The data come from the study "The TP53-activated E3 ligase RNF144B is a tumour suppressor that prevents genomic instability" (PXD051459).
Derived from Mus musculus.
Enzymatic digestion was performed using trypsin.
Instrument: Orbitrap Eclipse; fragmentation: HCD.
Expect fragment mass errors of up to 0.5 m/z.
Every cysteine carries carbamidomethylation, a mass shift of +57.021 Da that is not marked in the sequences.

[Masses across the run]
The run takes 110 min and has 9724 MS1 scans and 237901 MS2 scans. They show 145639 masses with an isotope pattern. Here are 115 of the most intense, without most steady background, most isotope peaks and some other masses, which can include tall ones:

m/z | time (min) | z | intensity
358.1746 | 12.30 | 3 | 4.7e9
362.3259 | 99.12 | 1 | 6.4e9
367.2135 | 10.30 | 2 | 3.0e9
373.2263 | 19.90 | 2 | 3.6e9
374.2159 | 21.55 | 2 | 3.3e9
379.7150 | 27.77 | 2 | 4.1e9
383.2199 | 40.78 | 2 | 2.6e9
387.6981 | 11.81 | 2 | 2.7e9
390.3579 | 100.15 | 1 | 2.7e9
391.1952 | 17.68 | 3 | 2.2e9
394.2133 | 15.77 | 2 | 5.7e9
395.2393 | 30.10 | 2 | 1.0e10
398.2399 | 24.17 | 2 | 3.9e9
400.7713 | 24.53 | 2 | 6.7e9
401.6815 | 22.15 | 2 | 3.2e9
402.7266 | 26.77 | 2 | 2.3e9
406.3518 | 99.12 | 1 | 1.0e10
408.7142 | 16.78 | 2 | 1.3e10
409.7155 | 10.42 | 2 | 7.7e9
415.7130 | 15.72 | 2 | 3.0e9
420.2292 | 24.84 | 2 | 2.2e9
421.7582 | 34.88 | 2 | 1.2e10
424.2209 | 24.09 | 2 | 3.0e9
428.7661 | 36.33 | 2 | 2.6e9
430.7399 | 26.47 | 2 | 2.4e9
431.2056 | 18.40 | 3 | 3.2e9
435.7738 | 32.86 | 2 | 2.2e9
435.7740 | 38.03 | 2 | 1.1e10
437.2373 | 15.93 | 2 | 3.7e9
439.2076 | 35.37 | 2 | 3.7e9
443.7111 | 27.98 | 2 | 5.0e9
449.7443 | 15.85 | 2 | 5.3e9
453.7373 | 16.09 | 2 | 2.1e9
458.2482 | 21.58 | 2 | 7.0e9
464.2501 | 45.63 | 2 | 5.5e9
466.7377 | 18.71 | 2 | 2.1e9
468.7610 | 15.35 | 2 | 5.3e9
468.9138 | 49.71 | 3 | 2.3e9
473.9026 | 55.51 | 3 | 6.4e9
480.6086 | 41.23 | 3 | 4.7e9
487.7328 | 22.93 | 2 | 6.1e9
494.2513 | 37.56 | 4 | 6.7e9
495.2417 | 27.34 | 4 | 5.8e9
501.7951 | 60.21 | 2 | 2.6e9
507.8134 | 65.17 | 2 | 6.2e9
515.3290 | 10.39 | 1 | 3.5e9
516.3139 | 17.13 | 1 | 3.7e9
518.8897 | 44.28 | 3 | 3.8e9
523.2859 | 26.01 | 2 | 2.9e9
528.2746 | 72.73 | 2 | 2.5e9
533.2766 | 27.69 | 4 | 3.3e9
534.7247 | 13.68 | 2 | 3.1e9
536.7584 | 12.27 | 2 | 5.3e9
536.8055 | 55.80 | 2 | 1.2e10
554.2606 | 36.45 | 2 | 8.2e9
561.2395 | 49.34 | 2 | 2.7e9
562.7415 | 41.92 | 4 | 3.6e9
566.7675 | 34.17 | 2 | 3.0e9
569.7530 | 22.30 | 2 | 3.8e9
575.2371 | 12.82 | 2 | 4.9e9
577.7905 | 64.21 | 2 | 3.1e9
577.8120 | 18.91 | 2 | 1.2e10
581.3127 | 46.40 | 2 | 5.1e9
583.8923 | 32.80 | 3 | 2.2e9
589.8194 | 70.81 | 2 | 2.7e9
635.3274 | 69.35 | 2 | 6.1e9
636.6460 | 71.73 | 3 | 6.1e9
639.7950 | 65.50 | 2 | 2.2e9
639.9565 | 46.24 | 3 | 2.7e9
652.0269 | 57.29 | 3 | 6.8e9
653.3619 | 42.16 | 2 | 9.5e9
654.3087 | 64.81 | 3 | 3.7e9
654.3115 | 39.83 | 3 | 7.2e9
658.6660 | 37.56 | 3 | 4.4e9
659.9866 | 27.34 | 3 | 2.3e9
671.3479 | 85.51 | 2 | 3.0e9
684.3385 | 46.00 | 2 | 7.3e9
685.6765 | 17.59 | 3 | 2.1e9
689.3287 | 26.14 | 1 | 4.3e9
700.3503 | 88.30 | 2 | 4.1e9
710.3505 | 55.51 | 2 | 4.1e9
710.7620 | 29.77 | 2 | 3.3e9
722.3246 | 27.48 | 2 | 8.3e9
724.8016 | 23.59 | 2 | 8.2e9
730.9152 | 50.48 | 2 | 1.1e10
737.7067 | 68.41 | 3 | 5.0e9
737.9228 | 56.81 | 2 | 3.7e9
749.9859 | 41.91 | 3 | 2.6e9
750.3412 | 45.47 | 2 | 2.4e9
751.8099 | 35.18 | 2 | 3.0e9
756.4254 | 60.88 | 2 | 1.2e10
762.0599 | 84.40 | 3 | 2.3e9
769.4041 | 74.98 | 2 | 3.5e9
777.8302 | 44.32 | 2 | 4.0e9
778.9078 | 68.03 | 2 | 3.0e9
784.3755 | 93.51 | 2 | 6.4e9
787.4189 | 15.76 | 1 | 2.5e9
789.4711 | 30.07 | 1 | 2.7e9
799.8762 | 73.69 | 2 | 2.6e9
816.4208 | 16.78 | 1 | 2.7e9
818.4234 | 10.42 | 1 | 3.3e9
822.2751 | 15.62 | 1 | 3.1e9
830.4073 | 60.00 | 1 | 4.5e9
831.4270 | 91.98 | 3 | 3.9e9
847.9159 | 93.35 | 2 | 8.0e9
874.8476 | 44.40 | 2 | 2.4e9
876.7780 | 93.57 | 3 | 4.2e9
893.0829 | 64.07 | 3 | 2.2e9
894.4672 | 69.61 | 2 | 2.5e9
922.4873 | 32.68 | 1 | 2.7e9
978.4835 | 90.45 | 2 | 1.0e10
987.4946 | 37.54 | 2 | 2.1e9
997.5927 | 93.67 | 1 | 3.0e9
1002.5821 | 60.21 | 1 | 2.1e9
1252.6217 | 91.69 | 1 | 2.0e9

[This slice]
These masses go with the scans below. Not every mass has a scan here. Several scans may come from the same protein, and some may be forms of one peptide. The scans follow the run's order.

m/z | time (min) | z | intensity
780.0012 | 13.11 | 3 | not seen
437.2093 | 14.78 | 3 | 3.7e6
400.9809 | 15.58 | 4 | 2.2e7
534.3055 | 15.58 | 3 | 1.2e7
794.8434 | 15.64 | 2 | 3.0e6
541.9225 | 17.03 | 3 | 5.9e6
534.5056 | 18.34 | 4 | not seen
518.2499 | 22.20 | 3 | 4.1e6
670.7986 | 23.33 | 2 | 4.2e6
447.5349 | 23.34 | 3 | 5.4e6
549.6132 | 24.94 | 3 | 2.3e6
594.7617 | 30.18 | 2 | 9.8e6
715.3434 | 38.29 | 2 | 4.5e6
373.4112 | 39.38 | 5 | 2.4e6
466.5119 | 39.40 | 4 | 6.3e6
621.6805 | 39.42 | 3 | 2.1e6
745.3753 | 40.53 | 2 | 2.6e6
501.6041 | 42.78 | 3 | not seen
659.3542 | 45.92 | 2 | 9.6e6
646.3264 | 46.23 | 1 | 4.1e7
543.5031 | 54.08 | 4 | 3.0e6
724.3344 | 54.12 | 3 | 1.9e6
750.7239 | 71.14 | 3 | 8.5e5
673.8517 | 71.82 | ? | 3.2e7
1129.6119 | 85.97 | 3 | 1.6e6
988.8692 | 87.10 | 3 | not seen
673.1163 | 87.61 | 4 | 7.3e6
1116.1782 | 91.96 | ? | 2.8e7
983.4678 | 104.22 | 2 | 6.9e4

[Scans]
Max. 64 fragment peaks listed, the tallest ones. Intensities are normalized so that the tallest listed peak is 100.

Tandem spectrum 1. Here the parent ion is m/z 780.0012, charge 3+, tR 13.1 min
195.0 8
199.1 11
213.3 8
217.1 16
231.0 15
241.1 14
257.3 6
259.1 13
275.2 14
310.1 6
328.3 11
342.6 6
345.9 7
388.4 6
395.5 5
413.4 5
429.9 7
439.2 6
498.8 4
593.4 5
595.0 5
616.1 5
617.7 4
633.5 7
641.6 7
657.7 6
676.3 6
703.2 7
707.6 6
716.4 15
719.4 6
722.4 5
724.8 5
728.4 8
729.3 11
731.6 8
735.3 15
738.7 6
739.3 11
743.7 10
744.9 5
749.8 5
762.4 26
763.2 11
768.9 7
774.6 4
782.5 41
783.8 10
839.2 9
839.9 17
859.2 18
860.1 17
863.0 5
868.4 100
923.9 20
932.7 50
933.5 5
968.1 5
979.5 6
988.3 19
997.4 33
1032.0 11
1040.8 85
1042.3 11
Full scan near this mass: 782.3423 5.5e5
Peak labels: y2 275.2, y5 633.5, y13^2 739.3, y14^2 782.5, y15^2 839.9, y16^2 868.4, y17^2 932.7, y18^2 997.4, y19^2 1040.8, b2 259.1, b2-18 241.1, a2 231.0
Interpretation: EESEEGNSAESAAEERDQDKK (very high)

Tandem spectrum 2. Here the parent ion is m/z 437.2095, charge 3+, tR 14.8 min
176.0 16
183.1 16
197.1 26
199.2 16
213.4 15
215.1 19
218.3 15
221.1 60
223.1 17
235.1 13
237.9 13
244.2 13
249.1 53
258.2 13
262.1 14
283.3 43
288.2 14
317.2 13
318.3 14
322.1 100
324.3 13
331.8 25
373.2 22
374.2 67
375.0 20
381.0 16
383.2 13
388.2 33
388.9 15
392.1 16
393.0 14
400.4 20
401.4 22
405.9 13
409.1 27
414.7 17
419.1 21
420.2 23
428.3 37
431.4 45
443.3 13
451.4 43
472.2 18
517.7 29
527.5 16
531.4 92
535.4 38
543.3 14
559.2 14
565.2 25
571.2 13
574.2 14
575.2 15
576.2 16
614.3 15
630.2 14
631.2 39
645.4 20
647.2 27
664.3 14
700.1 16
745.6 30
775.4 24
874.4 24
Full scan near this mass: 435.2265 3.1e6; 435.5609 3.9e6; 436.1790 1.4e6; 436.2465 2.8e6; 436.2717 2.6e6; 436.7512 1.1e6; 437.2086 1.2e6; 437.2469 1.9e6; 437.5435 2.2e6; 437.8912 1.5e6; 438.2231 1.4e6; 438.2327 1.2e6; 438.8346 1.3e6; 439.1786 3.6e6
Peak labels: y4 535.4, y6^2 373.2, y7^2 451.4, y8^2 531.4, b2 249.1, b3 409.1, b4 565.2, b4^2 283.3, b5^2 331.8, b6 775.4, b6^2 388.2, b7 874.4, b8^2 517.7, y2-18 258.2, y3-17 419.1, b3-17 392.1, a2 221.1, precursor-18^3 431.4
Interpretation: (-17.03)-QHCRPLVCEK (very high)

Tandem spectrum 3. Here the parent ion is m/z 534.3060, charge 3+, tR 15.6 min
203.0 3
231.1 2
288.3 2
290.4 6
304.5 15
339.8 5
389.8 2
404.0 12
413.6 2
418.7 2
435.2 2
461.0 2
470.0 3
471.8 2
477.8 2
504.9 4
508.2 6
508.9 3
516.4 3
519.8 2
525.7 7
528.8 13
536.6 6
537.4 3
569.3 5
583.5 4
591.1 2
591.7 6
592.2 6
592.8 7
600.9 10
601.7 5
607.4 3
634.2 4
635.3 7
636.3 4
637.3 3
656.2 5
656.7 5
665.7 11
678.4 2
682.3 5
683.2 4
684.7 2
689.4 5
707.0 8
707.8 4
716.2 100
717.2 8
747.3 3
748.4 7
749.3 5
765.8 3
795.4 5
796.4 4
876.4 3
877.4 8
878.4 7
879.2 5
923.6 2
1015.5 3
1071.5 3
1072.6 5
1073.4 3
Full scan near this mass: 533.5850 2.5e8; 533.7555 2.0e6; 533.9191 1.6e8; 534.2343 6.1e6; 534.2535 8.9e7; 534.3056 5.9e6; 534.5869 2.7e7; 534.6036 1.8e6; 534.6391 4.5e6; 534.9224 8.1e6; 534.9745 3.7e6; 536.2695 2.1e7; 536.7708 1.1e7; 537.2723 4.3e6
Peak labels: y4 569.3, y5 682.3, y6 795.4, y7 923.6, b5 607.4, b5^2 304.5, b6 678.4, b6^2 339.8, b7^2 404.0
Interpretation: RIVTHAQLLEQHR (very high)

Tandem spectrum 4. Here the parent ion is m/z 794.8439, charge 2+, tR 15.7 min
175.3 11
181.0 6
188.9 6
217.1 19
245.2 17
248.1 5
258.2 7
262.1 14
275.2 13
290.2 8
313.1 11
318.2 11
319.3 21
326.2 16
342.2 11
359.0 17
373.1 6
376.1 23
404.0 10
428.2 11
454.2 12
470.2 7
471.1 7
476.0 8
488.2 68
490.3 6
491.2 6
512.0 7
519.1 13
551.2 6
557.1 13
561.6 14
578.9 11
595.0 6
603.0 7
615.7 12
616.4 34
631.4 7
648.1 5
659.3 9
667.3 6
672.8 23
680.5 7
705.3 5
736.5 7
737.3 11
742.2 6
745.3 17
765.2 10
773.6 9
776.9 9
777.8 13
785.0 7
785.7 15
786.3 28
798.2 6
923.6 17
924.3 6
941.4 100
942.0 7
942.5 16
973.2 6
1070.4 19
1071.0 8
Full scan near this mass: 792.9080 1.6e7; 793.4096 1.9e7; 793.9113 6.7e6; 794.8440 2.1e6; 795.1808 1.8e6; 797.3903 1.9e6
Peak labels: y2 262.1, y4 488.2, y5 616.4, y8 941.4, y9 1070.4, y10^2 615.7, y11^2 672.8, y12^2 737.3, b2 245.2, b3 359.0, b4 519.1, b5 648.1, b8 973.2, y4-18 470.2, y8-17 924.3, b3-17 342.2, a2 217.1, a4 491.2, y6 or b6 745.3, precursor-18^2 785.7
Interpretation: DENCEPVEKPEDK (very high)

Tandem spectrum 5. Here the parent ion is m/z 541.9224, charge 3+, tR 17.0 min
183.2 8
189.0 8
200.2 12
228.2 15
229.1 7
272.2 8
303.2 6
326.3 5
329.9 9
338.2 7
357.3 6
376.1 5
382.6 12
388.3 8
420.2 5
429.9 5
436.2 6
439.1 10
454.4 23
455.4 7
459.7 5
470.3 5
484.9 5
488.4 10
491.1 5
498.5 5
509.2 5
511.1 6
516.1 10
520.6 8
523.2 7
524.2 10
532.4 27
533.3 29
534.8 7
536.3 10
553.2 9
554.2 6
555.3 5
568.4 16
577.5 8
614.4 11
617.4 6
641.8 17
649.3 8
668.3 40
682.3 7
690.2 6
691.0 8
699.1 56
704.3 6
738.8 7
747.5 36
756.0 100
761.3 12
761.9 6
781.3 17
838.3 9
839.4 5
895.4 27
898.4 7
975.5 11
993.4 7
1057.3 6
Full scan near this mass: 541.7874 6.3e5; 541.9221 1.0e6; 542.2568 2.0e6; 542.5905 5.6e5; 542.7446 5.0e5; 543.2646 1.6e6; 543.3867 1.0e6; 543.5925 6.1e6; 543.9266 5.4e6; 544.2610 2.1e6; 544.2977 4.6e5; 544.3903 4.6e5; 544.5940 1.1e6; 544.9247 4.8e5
Peak labels: y3 357.3, y4 454.4, y5 614.4, y8 975.5, y8^2 488.4, y9^2 568.4, y10^2 641.8, y11^2 699.1, y12^2 756.0, b2 228.2, b5 649.3, b8-17 993.4, a2 200.2, precursor-18^3 536.3, y4 M+1 455.4
Interpretation: INNFCHSHCPPIK (very high)

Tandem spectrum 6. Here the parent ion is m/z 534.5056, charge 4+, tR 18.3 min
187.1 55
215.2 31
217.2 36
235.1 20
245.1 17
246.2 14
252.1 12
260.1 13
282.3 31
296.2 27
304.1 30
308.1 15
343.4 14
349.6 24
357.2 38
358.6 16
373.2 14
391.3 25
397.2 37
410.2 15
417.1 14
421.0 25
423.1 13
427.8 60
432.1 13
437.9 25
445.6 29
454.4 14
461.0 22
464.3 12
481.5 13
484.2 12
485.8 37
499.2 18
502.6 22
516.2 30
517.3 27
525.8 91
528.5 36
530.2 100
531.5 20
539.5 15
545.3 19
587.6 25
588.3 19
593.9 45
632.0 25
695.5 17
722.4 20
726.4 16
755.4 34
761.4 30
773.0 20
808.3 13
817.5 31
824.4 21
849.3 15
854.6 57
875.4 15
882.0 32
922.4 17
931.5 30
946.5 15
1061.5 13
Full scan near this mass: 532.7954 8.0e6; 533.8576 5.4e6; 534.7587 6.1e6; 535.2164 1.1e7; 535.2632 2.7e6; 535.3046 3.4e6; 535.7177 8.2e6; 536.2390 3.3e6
Peak labels: y2 260.1, y3 373.2, y3^2 187.1, y7 875.4, y8 946.5, y9 1061.5, y9^2 531.5, y13^2 722.4, y14^2 773.0, y16^3 593.9, b3 357.2, b4 454.4, b5^2 296.2, b13^2 695.5, b15^2 817.5, b16^2 882.0, y4-18 484.2, precursor-18^4 530.2
Interpretation: RAEPHTASSHDAEEDELLK (very high)

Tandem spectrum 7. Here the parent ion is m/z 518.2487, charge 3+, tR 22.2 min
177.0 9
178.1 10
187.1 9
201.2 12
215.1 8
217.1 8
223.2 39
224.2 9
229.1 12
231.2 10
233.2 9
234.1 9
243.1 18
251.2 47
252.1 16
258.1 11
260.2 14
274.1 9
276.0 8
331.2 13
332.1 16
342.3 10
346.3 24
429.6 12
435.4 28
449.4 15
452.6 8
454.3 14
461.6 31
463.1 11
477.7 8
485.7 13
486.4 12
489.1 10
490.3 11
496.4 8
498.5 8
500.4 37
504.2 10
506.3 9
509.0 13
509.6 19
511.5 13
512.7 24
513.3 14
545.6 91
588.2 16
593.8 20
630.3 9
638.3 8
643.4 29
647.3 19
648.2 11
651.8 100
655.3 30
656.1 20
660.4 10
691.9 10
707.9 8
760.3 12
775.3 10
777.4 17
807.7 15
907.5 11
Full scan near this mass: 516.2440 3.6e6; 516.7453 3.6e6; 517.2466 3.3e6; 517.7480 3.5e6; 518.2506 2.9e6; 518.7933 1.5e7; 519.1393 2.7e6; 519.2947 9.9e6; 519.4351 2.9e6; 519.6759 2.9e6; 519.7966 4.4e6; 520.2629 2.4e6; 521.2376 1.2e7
Peak labels: y4 346.3, y5 461.6, y7 655.3, y10^2 545.6, y12^2 651.8, y13^2 707.9, b2 251.2, b7^2 449.4, b2-18 233.2, a2 223.2
Interpretation: HLPDYRDPPDGGGR with an M+1 precursor (very high)

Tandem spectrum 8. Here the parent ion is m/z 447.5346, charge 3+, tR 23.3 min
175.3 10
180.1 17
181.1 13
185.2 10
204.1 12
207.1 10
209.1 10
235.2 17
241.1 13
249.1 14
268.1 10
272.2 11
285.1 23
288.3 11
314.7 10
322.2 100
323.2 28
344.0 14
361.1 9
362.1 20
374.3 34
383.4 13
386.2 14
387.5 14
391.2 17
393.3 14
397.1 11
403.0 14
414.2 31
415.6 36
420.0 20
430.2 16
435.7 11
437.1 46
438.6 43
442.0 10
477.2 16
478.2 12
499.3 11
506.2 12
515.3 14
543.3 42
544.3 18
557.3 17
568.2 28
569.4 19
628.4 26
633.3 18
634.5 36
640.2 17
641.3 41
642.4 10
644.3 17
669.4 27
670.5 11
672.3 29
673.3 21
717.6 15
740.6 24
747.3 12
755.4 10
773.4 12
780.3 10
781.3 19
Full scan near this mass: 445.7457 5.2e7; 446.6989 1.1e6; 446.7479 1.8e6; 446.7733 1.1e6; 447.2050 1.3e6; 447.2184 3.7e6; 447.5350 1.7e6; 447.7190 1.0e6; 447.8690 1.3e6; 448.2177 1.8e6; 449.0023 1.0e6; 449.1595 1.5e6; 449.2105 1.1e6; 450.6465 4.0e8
Peak labels: y2 322.2, y3 437.1, y4 568.2, b3 414.2, b4 543.3, b4^2 272.2, b5 672.3, b6 773.4, b6^2 387.5, b2-17 268.1, b3-17 397.1, b6-18 755.4, a3 386.2, b4 M+1 544.3
Interpretation: RQEEETMDFR (very high)

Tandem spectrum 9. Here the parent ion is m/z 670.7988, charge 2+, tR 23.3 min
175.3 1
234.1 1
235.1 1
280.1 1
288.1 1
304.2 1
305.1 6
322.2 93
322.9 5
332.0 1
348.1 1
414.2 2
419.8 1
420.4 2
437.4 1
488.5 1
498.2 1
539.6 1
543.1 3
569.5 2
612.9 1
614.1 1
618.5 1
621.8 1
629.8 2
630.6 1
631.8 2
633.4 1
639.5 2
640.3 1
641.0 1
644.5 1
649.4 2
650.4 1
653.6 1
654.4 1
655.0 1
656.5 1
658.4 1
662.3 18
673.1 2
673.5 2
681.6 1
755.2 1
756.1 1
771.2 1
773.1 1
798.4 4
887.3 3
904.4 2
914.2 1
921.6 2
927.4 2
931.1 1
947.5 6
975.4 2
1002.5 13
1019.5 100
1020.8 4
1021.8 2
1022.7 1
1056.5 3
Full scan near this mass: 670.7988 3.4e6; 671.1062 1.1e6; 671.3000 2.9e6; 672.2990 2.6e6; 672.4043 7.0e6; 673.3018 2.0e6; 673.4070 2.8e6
Peak labels: y2 322.2, y6 798.4, y7 927.4, y8 1056.5, b7 904.4, b8 1019.5, y2-17 305.1, b7-17 887.3, b8-17 1002.5
Interpretation: RQEEETMDFR (very high)

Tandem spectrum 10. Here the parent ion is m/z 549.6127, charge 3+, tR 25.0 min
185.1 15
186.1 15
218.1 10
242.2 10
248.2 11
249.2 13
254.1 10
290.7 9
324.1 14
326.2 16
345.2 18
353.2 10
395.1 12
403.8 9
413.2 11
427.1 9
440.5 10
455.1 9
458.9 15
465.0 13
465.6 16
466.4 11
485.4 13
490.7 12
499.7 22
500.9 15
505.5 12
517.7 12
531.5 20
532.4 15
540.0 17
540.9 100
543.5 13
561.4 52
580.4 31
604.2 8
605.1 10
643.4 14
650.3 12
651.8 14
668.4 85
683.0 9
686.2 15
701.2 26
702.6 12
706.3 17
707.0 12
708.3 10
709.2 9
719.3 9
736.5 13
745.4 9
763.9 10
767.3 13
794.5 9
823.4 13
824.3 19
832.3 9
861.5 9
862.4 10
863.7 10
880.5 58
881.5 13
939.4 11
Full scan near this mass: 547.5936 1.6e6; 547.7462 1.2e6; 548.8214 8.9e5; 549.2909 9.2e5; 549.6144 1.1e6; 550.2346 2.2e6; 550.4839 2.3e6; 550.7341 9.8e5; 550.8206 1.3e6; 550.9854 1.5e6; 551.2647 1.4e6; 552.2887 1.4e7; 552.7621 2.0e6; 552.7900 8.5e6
Peak labels: y2 248.2, y3 345.2, y6 668.4, y7 767.3, y8 824.3, y9 939.4, b2 254.1, b3 353.2, b4 466.4, b5 580.4, b5^2 290.7, b7 708.3, b8 823.4, b9 880.5, b13^2 651.8, y6-18 650.3, b9 M+1 881.5
Interpretation: RPVINAGDGVGEHPTQ (very high)

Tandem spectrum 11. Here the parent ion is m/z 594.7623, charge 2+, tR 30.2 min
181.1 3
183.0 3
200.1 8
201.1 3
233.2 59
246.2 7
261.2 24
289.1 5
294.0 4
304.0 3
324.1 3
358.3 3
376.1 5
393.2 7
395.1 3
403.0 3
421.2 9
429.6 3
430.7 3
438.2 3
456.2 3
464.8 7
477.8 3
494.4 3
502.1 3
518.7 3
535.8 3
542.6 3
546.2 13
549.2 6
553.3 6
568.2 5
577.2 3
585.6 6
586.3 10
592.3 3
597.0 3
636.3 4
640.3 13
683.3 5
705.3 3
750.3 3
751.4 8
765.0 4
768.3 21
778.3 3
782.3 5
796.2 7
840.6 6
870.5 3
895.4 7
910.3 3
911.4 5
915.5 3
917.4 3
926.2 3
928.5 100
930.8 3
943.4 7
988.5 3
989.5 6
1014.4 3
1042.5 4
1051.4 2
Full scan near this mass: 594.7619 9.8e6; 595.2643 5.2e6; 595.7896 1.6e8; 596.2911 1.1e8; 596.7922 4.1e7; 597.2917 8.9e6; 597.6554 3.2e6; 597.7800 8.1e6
Peak labels: y2 246.2, y4 553.3, y5 640.3, y6 768.3, y7 928.5, y8^2 546.2, b2 261.2, b3 421.2, b4 549.2, b5 636.3, b6 796.2, b7 943.4, b8 1042.5, y6-18 750.3, y6-17 751.4, y7-18 910.3, y7-17 911.4, b6-18 778.3, b7-17 926.2, a2 233.2, a8 1014.4
Interpretation: PYCQSCFVK (very high)

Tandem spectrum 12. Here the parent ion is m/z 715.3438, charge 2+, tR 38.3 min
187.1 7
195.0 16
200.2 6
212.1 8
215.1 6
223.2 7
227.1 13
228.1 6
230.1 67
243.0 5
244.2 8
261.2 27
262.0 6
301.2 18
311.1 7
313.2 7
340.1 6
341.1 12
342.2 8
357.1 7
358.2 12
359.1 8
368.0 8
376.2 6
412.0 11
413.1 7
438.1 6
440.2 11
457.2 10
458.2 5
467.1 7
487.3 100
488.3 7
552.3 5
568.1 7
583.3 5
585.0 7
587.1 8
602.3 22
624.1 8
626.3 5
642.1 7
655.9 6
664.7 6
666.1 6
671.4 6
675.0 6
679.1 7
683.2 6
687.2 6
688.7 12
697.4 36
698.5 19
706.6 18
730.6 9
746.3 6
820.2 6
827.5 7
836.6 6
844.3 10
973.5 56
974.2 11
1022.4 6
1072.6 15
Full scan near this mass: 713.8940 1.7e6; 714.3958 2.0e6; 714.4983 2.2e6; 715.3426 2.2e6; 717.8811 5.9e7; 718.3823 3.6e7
Peak labels: y2 261.2, y4 487.3, y5 602.3, y7 844.3, y8 973.5, y9 1072.6, b2 230.1, b3 301.2, b4 358.2, b5 457.2, y2-17 244.2, y7-17 827.5, b2-18 212.1, b4-18 340.1, b4-17 341.1, b5-17 440.2, b7-18 or y6-18 697.4, precursor-18^2 706.6, y4 M+1 488.3
Interpretation: TQAGVEELDPENK (very high)

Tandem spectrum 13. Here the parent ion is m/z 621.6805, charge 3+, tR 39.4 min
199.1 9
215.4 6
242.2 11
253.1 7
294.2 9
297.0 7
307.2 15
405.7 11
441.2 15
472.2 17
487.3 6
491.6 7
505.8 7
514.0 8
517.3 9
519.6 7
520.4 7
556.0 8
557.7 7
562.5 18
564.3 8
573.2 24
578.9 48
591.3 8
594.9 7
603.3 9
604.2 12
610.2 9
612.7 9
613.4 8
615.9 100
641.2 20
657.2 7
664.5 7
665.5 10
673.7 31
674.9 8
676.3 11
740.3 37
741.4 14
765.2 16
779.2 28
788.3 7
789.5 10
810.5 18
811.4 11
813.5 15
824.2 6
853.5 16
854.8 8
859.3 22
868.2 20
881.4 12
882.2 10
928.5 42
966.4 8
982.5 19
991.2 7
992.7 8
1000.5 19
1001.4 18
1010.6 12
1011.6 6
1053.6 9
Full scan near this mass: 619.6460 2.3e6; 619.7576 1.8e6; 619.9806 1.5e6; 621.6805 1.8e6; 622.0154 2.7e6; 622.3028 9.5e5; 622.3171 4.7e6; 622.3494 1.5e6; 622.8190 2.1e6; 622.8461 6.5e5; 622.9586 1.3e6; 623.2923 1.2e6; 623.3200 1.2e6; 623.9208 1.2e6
Peak labels: y2 307.2, y4 517.3, y6 810.5, y6^2 405.7, y7 881.4, y7^2 441.2, y8 1010.6, y8^2 505.8, y9^2 562.5, y13^2 789.5, y14^3 578.9, b5 641.2, b6 740.3, b7 853.5, b8 982.5, b9 1053.6, b13^2 779.2, a5 613.4, y5 or b11^2 673.7, precursor-18^3 615.9, b6 M+1 741.4, y6 M+1 811.4, y8 M+1 1011.6
Interpretation: ERLELVLEAHRPICK (very high)

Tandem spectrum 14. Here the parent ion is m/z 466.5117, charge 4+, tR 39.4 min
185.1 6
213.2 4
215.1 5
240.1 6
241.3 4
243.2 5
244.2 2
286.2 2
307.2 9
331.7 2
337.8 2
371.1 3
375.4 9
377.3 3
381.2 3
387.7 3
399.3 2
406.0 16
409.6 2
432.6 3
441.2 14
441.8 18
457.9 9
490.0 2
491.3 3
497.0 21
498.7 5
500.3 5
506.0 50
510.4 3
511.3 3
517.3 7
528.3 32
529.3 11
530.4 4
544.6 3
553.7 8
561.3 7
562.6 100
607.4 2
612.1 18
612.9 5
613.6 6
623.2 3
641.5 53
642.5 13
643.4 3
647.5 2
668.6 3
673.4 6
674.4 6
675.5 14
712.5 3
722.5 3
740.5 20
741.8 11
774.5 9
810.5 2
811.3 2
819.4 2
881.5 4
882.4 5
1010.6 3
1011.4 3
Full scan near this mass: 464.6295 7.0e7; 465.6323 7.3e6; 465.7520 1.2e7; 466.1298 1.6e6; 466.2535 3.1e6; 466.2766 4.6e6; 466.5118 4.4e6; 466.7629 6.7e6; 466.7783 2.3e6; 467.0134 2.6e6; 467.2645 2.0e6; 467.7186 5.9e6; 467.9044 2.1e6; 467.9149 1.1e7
Same neutral mass as scan 13, in a different charge state and at about the same time. Recurring here: that scan's y4, y6, y6^2, y7, y7^2, y8, y8^2 and y9^2.
Peak labels: y2 307.2, y4 517.3, y5 673.4, y6 810.5, y6^2 406.0, y7 881.5, y7^2 441.2, y8 1010.6, y8^2 506.0, y9^2 562.6, y9^3 375.4, y10^2 612.1, b2 286.2, b3 399.3, b4 528.3, b5 641.5, b6 740.5, y8-18^2 497.0, b3-18 381.2, b4-18 510.4, b4 M+1 529.3, b5 M+1 642.5
Interpretation: ERLELVLEAHRPICK (very high)

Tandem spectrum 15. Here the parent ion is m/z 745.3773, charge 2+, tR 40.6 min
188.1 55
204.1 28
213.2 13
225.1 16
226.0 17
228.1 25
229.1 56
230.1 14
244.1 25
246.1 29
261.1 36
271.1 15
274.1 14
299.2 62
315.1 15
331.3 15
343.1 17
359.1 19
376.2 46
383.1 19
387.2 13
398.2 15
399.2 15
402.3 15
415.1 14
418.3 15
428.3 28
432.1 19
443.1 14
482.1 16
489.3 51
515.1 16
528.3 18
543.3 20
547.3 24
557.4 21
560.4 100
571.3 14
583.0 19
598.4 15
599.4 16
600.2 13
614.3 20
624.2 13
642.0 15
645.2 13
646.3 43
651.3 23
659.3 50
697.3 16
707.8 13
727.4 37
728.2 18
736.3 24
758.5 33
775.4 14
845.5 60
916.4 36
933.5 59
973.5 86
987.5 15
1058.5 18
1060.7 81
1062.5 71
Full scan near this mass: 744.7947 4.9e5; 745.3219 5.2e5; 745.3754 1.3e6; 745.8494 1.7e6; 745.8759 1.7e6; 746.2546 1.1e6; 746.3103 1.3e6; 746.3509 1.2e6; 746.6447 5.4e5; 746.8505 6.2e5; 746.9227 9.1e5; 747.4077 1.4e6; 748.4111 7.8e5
Peak labels: y2 261.1, y3 376.2, y4 489.3, y5 560.4, y6 659.3, y7 758.5, y8 845.5, y9 916.4, y10 973.5, y11 1060.7, b2 229.1, b3 343.1, b7 645.2, y3-17 359.1, a3 315.1, precursor-18^2 736.3
Interpretation: LDNSSGASVVAIDNK (very high)

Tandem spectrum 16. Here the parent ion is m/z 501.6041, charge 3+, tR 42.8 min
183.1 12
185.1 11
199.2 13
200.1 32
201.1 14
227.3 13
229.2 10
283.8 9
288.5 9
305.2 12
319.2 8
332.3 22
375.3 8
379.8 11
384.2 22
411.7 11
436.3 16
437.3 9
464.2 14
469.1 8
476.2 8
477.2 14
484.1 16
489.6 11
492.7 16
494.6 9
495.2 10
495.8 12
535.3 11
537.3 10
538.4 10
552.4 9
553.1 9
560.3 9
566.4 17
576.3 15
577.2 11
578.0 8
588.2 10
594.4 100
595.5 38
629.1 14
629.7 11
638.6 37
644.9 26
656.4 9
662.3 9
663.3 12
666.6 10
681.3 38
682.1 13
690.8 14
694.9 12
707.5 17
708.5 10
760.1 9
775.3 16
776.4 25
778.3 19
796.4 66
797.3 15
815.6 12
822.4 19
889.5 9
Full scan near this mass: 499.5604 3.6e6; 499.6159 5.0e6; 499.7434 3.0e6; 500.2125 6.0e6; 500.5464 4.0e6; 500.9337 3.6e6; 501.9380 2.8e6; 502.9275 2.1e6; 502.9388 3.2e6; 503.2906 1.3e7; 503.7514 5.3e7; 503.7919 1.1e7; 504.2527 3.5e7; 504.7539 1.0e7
Peak labels: y3 305.2, y4 436.3, y5 537.3, y7 681.3, y8 796.4, y11^2 560.3, y12^2 638.6, y13^2 694.9, b3 384.2, b6 707.5, b7 822.4, b7^2 411.7, a2 200.1, y6-18 or b5-18 576.3, y6 or b5 594.4, precursor-18^3 495.8, y7 M+1 682.1, b6 M+1 708.5, y8 M+1 797.3
Interpretation: NLRPLLDSGTMGTK (very high)

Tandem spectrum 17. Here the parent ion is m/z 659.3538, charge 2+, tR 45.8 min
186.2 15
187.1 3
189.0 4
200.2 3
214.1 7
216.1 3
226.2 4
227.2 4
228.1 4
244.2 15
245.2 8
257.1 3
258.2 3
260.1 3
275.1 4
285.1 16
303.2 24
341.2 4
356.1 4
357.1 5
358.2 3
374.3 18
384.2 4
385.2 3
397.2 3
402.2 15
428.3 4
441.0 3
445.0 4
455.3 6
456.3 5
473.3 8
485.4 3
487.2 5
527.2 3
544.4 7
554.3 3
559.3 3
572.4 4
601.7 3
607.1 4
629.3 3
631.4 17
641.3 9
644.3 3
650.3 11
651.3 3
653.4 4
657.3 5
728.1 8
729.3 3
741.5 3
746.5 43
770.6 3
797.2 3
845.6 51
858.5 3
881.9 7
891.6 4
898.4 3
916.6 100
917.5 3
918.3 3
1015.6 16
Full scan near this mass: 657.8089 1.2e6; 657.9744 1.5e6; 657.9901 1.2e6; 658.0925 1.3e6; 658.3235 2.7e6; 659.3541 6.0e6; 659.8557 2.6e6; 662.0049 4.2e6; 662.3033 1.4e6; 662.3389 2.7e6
Peak labels: y7 631.4, y8 746.5, y9 845.6, y10 916.6, y11 1015.6, b3 303.2, b4 402.2, b5 473.3, b6 572.4, b3-18 285.1, b4-18 384.2, b5-18 455.3, b6-18 554.3, precursor-18^2 650.3
Interpretation: STNVAVDSGGGLLK (very high)

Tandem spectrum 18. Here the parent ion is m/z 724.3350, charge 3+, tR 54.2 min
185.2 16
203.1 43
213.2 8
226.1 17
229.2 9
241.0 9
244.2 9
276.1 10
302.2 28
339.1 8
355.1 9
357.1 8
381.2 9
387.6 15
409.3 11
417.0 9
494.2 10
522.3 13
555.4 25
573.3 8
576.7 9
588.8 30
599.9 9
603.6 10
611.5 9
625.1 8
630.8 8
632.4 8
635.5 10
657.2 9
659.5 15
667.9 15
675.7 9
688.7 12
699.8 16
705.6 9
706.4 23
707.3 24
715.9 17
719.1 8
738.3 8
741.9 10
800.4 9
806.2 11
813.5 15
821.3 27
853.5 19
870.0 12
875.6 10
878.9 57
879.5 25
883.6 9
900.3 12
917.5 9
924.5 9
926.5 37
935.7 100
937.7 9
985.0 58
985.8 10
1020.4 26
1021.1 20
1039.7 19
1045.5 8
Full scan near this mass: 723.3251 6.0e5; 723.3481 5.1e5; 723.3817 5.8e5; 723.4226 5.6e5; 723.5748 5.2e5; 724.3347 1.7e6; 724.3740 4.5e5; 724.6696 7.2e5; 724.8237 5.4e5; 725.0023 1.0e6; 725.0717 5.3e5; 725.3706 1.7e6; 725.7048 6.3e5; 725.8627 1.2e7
Peak labels: y2 276.1, y7 853.5, y8 924.5, y10^2 588.8, y11^2 632.4, y12^2 667.9, y14^2 821.3, y15^2 878.9, y16^2 935.7, y17^2 985.0, y17^3 657.2, y18^2 1020.4, b2 203.1, b3 302.2, y6-18 738.3, y16-18^2 926.5, b2-18 185.2
Interpretation: MAVIDCFASDHAPHTLEEK (very high)

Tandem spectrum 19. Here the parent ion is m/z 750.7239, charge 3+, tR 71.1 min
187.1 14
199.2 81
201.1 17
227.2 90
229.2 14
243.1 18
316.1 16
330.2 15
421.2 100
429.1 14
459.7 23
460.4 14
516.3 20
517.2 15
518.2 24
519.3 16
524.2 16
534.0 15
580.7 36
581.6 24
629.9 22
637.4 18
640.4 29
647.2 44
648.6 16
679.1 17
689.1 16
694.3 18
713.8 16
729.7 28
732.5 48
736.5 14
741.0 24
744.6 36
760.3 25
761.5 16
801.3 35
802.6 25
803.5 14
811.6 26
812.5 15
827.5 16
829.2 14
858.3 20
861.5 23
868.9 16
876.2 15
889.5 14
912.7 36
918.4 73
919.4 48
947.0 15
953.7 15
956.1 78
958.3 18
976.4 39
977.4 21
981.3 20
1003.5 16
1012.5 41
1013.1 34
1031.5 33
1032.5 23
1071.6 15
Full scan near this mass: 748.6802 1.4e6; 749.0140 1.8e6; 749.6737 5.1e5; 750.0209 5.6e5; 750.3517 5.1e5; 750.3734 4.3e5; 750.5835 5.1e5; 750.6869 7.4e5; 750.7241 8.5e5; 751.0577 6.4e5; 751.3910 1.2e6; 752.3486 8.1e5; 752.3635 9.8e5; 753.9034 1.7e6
Peak labels: y4 421.2, y6 647.2, y8 801.3, y14^2 694.3, y16^2 811.6, y17^2 868.9, y18^2 912.7, y19^2 956.1, y5-18 516.3, a2 199.2, y2 or b2 227.2, b16^2 or y16-18^2 802.6, b20-18^2 or y20-18^2 1003.5, y20^2 or b20^2 1012.5, precursor-18^3 744.6
Interpretation: LIISSDYAYGATGHPGIIPPHA (very high)

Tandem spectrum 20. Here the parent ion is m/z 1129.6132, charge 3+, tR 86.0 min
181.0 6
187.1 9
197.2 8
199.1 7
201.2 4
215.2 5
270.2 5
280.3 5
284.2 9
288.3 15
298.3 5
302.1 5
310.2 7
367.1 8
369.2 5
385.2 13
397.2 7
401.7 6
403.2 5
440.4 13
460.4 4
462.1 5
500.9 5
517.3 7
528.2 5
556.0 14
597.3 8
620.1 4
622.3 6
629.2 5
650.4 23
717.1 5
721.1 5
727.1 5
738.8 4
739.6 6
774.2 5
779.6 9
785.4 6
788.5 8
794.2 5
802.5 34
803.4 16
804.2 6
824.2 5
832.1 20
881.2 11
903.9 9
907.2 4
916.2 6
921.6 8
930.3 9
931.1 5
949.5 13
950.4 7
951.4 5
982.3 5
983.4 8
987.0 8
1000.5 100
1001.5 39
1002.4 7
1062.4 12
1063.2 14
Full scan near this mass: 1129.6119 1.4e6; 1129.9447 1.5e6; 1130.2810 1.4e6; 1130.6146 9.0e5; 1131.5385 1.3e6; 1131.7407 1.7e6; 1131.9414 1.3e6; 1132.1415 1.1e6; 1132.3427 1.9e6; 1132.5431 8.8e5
Peak labels: y3 403.2, y4 517.3, y7 802.5, y9 1000.5, b2 270.2, b4 440.4, b6 650.4, b9 949.5, b10 1062.4, b15^2 788.5, b16^2 832.1, b18^2 930.3, b19^2 987.0, y3-18 385.2, y7-17 785.4, b3-17 310.2, y7 M+1 803.4, b9 M+1 950.4, y9 M+1 1001.5
Interpretation: RLGLPLPSDISEPTVSPVISTVQPTPTSNQQK (high)

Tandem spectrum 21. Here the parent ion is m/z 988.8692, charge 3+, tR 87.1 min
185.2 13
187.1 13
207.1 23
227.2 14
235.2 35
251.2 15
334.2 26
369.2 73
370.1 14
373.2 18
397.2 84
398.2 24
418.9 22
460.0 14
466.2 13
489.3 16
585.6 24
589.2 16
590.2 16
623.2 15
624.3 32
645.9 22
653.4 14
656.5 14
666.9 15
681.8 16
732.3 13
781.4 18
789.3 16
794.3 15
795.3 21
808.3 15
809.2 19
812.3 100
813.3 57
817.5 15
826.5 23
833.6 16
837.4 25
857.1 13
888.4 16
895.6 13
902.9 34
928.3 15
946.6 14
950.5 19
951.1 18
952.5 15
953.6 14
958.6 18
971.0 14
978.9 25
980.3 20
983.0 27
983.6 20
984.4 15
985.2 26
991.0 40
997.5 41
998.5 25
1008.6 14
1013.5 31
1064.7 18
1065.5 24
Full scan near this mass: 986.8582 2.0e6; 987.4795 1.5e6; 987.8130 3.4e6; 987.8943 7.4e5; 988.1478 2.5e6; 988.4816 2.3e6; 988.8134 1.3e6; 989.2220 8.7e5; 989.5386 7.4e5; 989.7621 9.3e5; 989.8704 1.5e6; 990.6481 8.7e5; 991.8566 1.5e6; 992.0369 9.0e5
Peak labels: y4 489.3, y7 812.3, y9 997.5, y11^2 624.3, y13^2 732.3, y17^2 951.1, y23^3 857.1, y24^3 902.9, b4 397.2, b6 623.2, b8 837.4, b9 950.5, b12^2 645.9, b17^2 928.3, b19^2 1013.5, y3-17 373.2, a4 369.2, y19^2 or b10 1064.7, precursor-18^3 983.0, b4 M+1 398.2, y7 M+1 813.3, y9 M+1 998.5
Interpretation: DSGHPETLINLIVLSQHLGKPPEVTNR (very high)

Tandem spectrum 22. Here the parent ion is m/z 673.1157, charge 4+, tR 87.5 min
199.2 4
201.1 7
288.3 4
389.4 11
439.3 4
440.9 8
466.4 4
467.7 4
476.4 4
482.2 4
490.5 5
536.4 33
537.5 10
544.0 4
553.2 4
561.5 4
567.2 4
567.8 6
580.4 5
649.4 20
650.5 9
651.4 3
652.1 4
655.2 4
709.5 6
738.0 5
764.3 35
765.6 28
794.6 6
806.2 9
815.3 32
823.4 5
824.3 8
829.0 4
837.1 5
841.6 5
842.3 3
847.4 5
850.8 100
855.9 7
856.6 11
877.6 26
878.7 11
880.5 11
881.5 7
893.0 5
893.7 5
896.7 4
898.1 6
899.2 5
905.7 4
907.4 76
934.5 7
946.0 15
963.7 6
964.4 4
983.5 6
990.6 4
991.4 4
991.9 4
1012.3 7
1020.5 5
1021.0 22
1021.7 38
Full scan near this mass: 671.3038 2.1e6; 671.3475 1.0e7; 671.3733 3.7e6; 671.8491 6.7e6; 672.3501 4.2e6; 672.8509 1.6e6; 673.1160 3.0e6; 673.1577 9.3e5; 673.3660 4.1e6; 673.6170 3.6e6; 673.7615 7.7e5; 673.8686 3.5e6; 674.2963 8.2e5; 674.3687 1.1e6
Relative to scan 10, this peptide measures about 1042.62 Da heavier. Recurring here: that scan's b4, b5, b8 and b9.
Peak labels: y2 288.3, y3 389.4, y4 536.4, y5 649.4, y6 764.3, y7 877.6, y8 990.6, y16^2 905.7, b4 466.4, b5 580.4, b8 823.4, b9 880.5, b16^2 815.3, b17^2 850.8, b18^2 907.4, b19^2 963.7, b20^2 1021.0, b16-18^2 806.2, y4 M+1 537.5, y5 M+1 650.5, y7 M+1 878.7, b9 M+1 881.5
Interpretation: RPVINAGDGVGEHPTQALLDIFTIR (very high)

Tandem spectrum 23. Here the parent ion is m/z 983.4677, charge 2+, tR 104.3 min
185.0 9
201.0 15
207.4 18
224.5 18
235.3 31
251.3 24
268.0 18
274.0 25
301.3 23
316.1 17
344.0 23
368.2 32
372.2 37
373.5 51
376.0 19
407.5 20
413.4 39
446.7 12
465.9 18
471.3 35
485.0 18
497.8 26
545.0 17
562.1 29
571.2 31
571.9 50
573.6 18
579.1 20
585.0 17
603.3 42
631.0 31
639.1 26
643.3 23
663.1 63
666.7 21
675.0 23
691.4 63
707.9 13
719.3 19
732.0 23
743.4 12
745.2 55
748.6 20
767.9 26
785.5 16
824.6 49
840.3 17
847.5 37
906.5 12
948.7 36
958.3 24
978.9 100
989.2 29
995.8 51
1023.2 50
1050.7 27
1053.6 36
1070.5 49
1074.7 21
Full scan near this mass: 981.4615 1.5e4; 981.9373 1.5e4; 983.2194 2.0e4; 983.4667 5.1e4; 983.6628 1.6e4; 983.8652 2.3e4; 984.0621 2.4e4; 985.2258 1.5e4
Peak labels: nothing assigned
Interpretation: unidentified

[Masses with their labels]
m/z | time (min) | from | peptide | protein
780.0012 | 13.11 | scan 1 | EESEEGNSAESAAEERDQDKK | Dnmt1
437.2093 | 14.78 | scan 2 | (-17.03)-QHCRPLVCEK | Nop14
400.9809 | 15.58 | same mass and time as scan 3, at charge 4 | RIVTHAQLLEQHR | Cad
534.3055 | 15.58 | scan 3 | RIVTHAQLLEQHR | Cad
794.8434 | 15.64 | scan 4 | DENCEPVEKPEDK | Fam114a2
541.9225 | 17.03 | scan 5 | INNFCHSHCPPIK | Uba6
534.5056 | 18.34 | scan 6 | RAEPHTASSHDAEEDELLK | Ankrd52
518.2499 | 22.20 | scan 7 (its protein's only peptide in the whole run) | HLPDYRDPPDGGGR with an M+1 precursor | Cdkn2aipnl (rests on one peptide)
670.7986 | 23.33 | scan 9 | RQEEETMDFR | Akt1
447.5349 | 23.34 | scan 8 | RQEEETMDFR | Akt1
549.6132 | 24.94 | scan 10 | RPVINAGDGVGEHPTQ | Cad
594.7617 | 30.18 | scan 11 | PYCQSCFVK | Pxn
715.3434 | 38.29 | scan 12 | TQAGVEELDPENK | Hsbp1
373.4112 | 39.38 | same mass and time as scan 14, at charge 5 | ERLELVLEAHRPICK | Fosl1
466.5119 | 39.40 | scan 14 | ERLELVLEAHRPICK | Fosl1
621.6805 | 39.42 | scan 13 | ERLELVLEAHRPICK | Fosl1
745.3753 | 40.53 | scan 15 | LDNSSGASVVAIDNK | a variant or close relative of Tsc22d2
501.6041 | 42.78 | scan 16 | NLRPLLDSGTMGTK | Uba6
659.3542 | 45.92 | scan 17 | STNVAVDSGGGLLK | a variant or close relative of Picalm
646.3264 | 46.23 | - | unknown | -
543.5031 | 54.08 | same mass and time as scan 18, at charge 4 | MAVIDCFASDHAPHTLEEK | Cad
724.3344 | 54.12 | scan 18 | MAVIDCFASDHAPHTLEEK | Cad
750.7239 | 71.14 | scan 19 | LIISSDYAYGATGHPGIIPPHA | Fkbp1a
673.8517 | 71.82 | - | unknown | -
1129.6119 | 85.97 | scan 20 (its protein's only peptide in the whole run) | RLGLPLPSDISEPTVSPVISTVQPTPTSNQQK | Wbp4 (rests on one peptide)
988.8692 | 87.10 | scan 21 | DSGHPETLINLIVLSQHLGKPPEVTNR | Cope
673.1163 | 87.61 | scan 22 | RPVINAGDGVGEHPTQALLDIFTIR | Cad
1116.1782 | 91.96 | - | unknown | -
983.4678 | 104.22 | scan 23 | unknown | -

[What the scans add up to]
- Scans 3, 10, 18 and 22: 4 peptides of Multifunctional protein CAD (Cad, B2RQC6). These scans cover residues 842-854, 1677-1695 and 2040-2064 of its 2225 residues.
- Scans 5 and 16: 2 peptides of Ubiquitin-like modifier-activating enzyme 6 (Uba6, Q8C7R4). These scans cover residues 170-182 and 584-597 of its 1053 residues.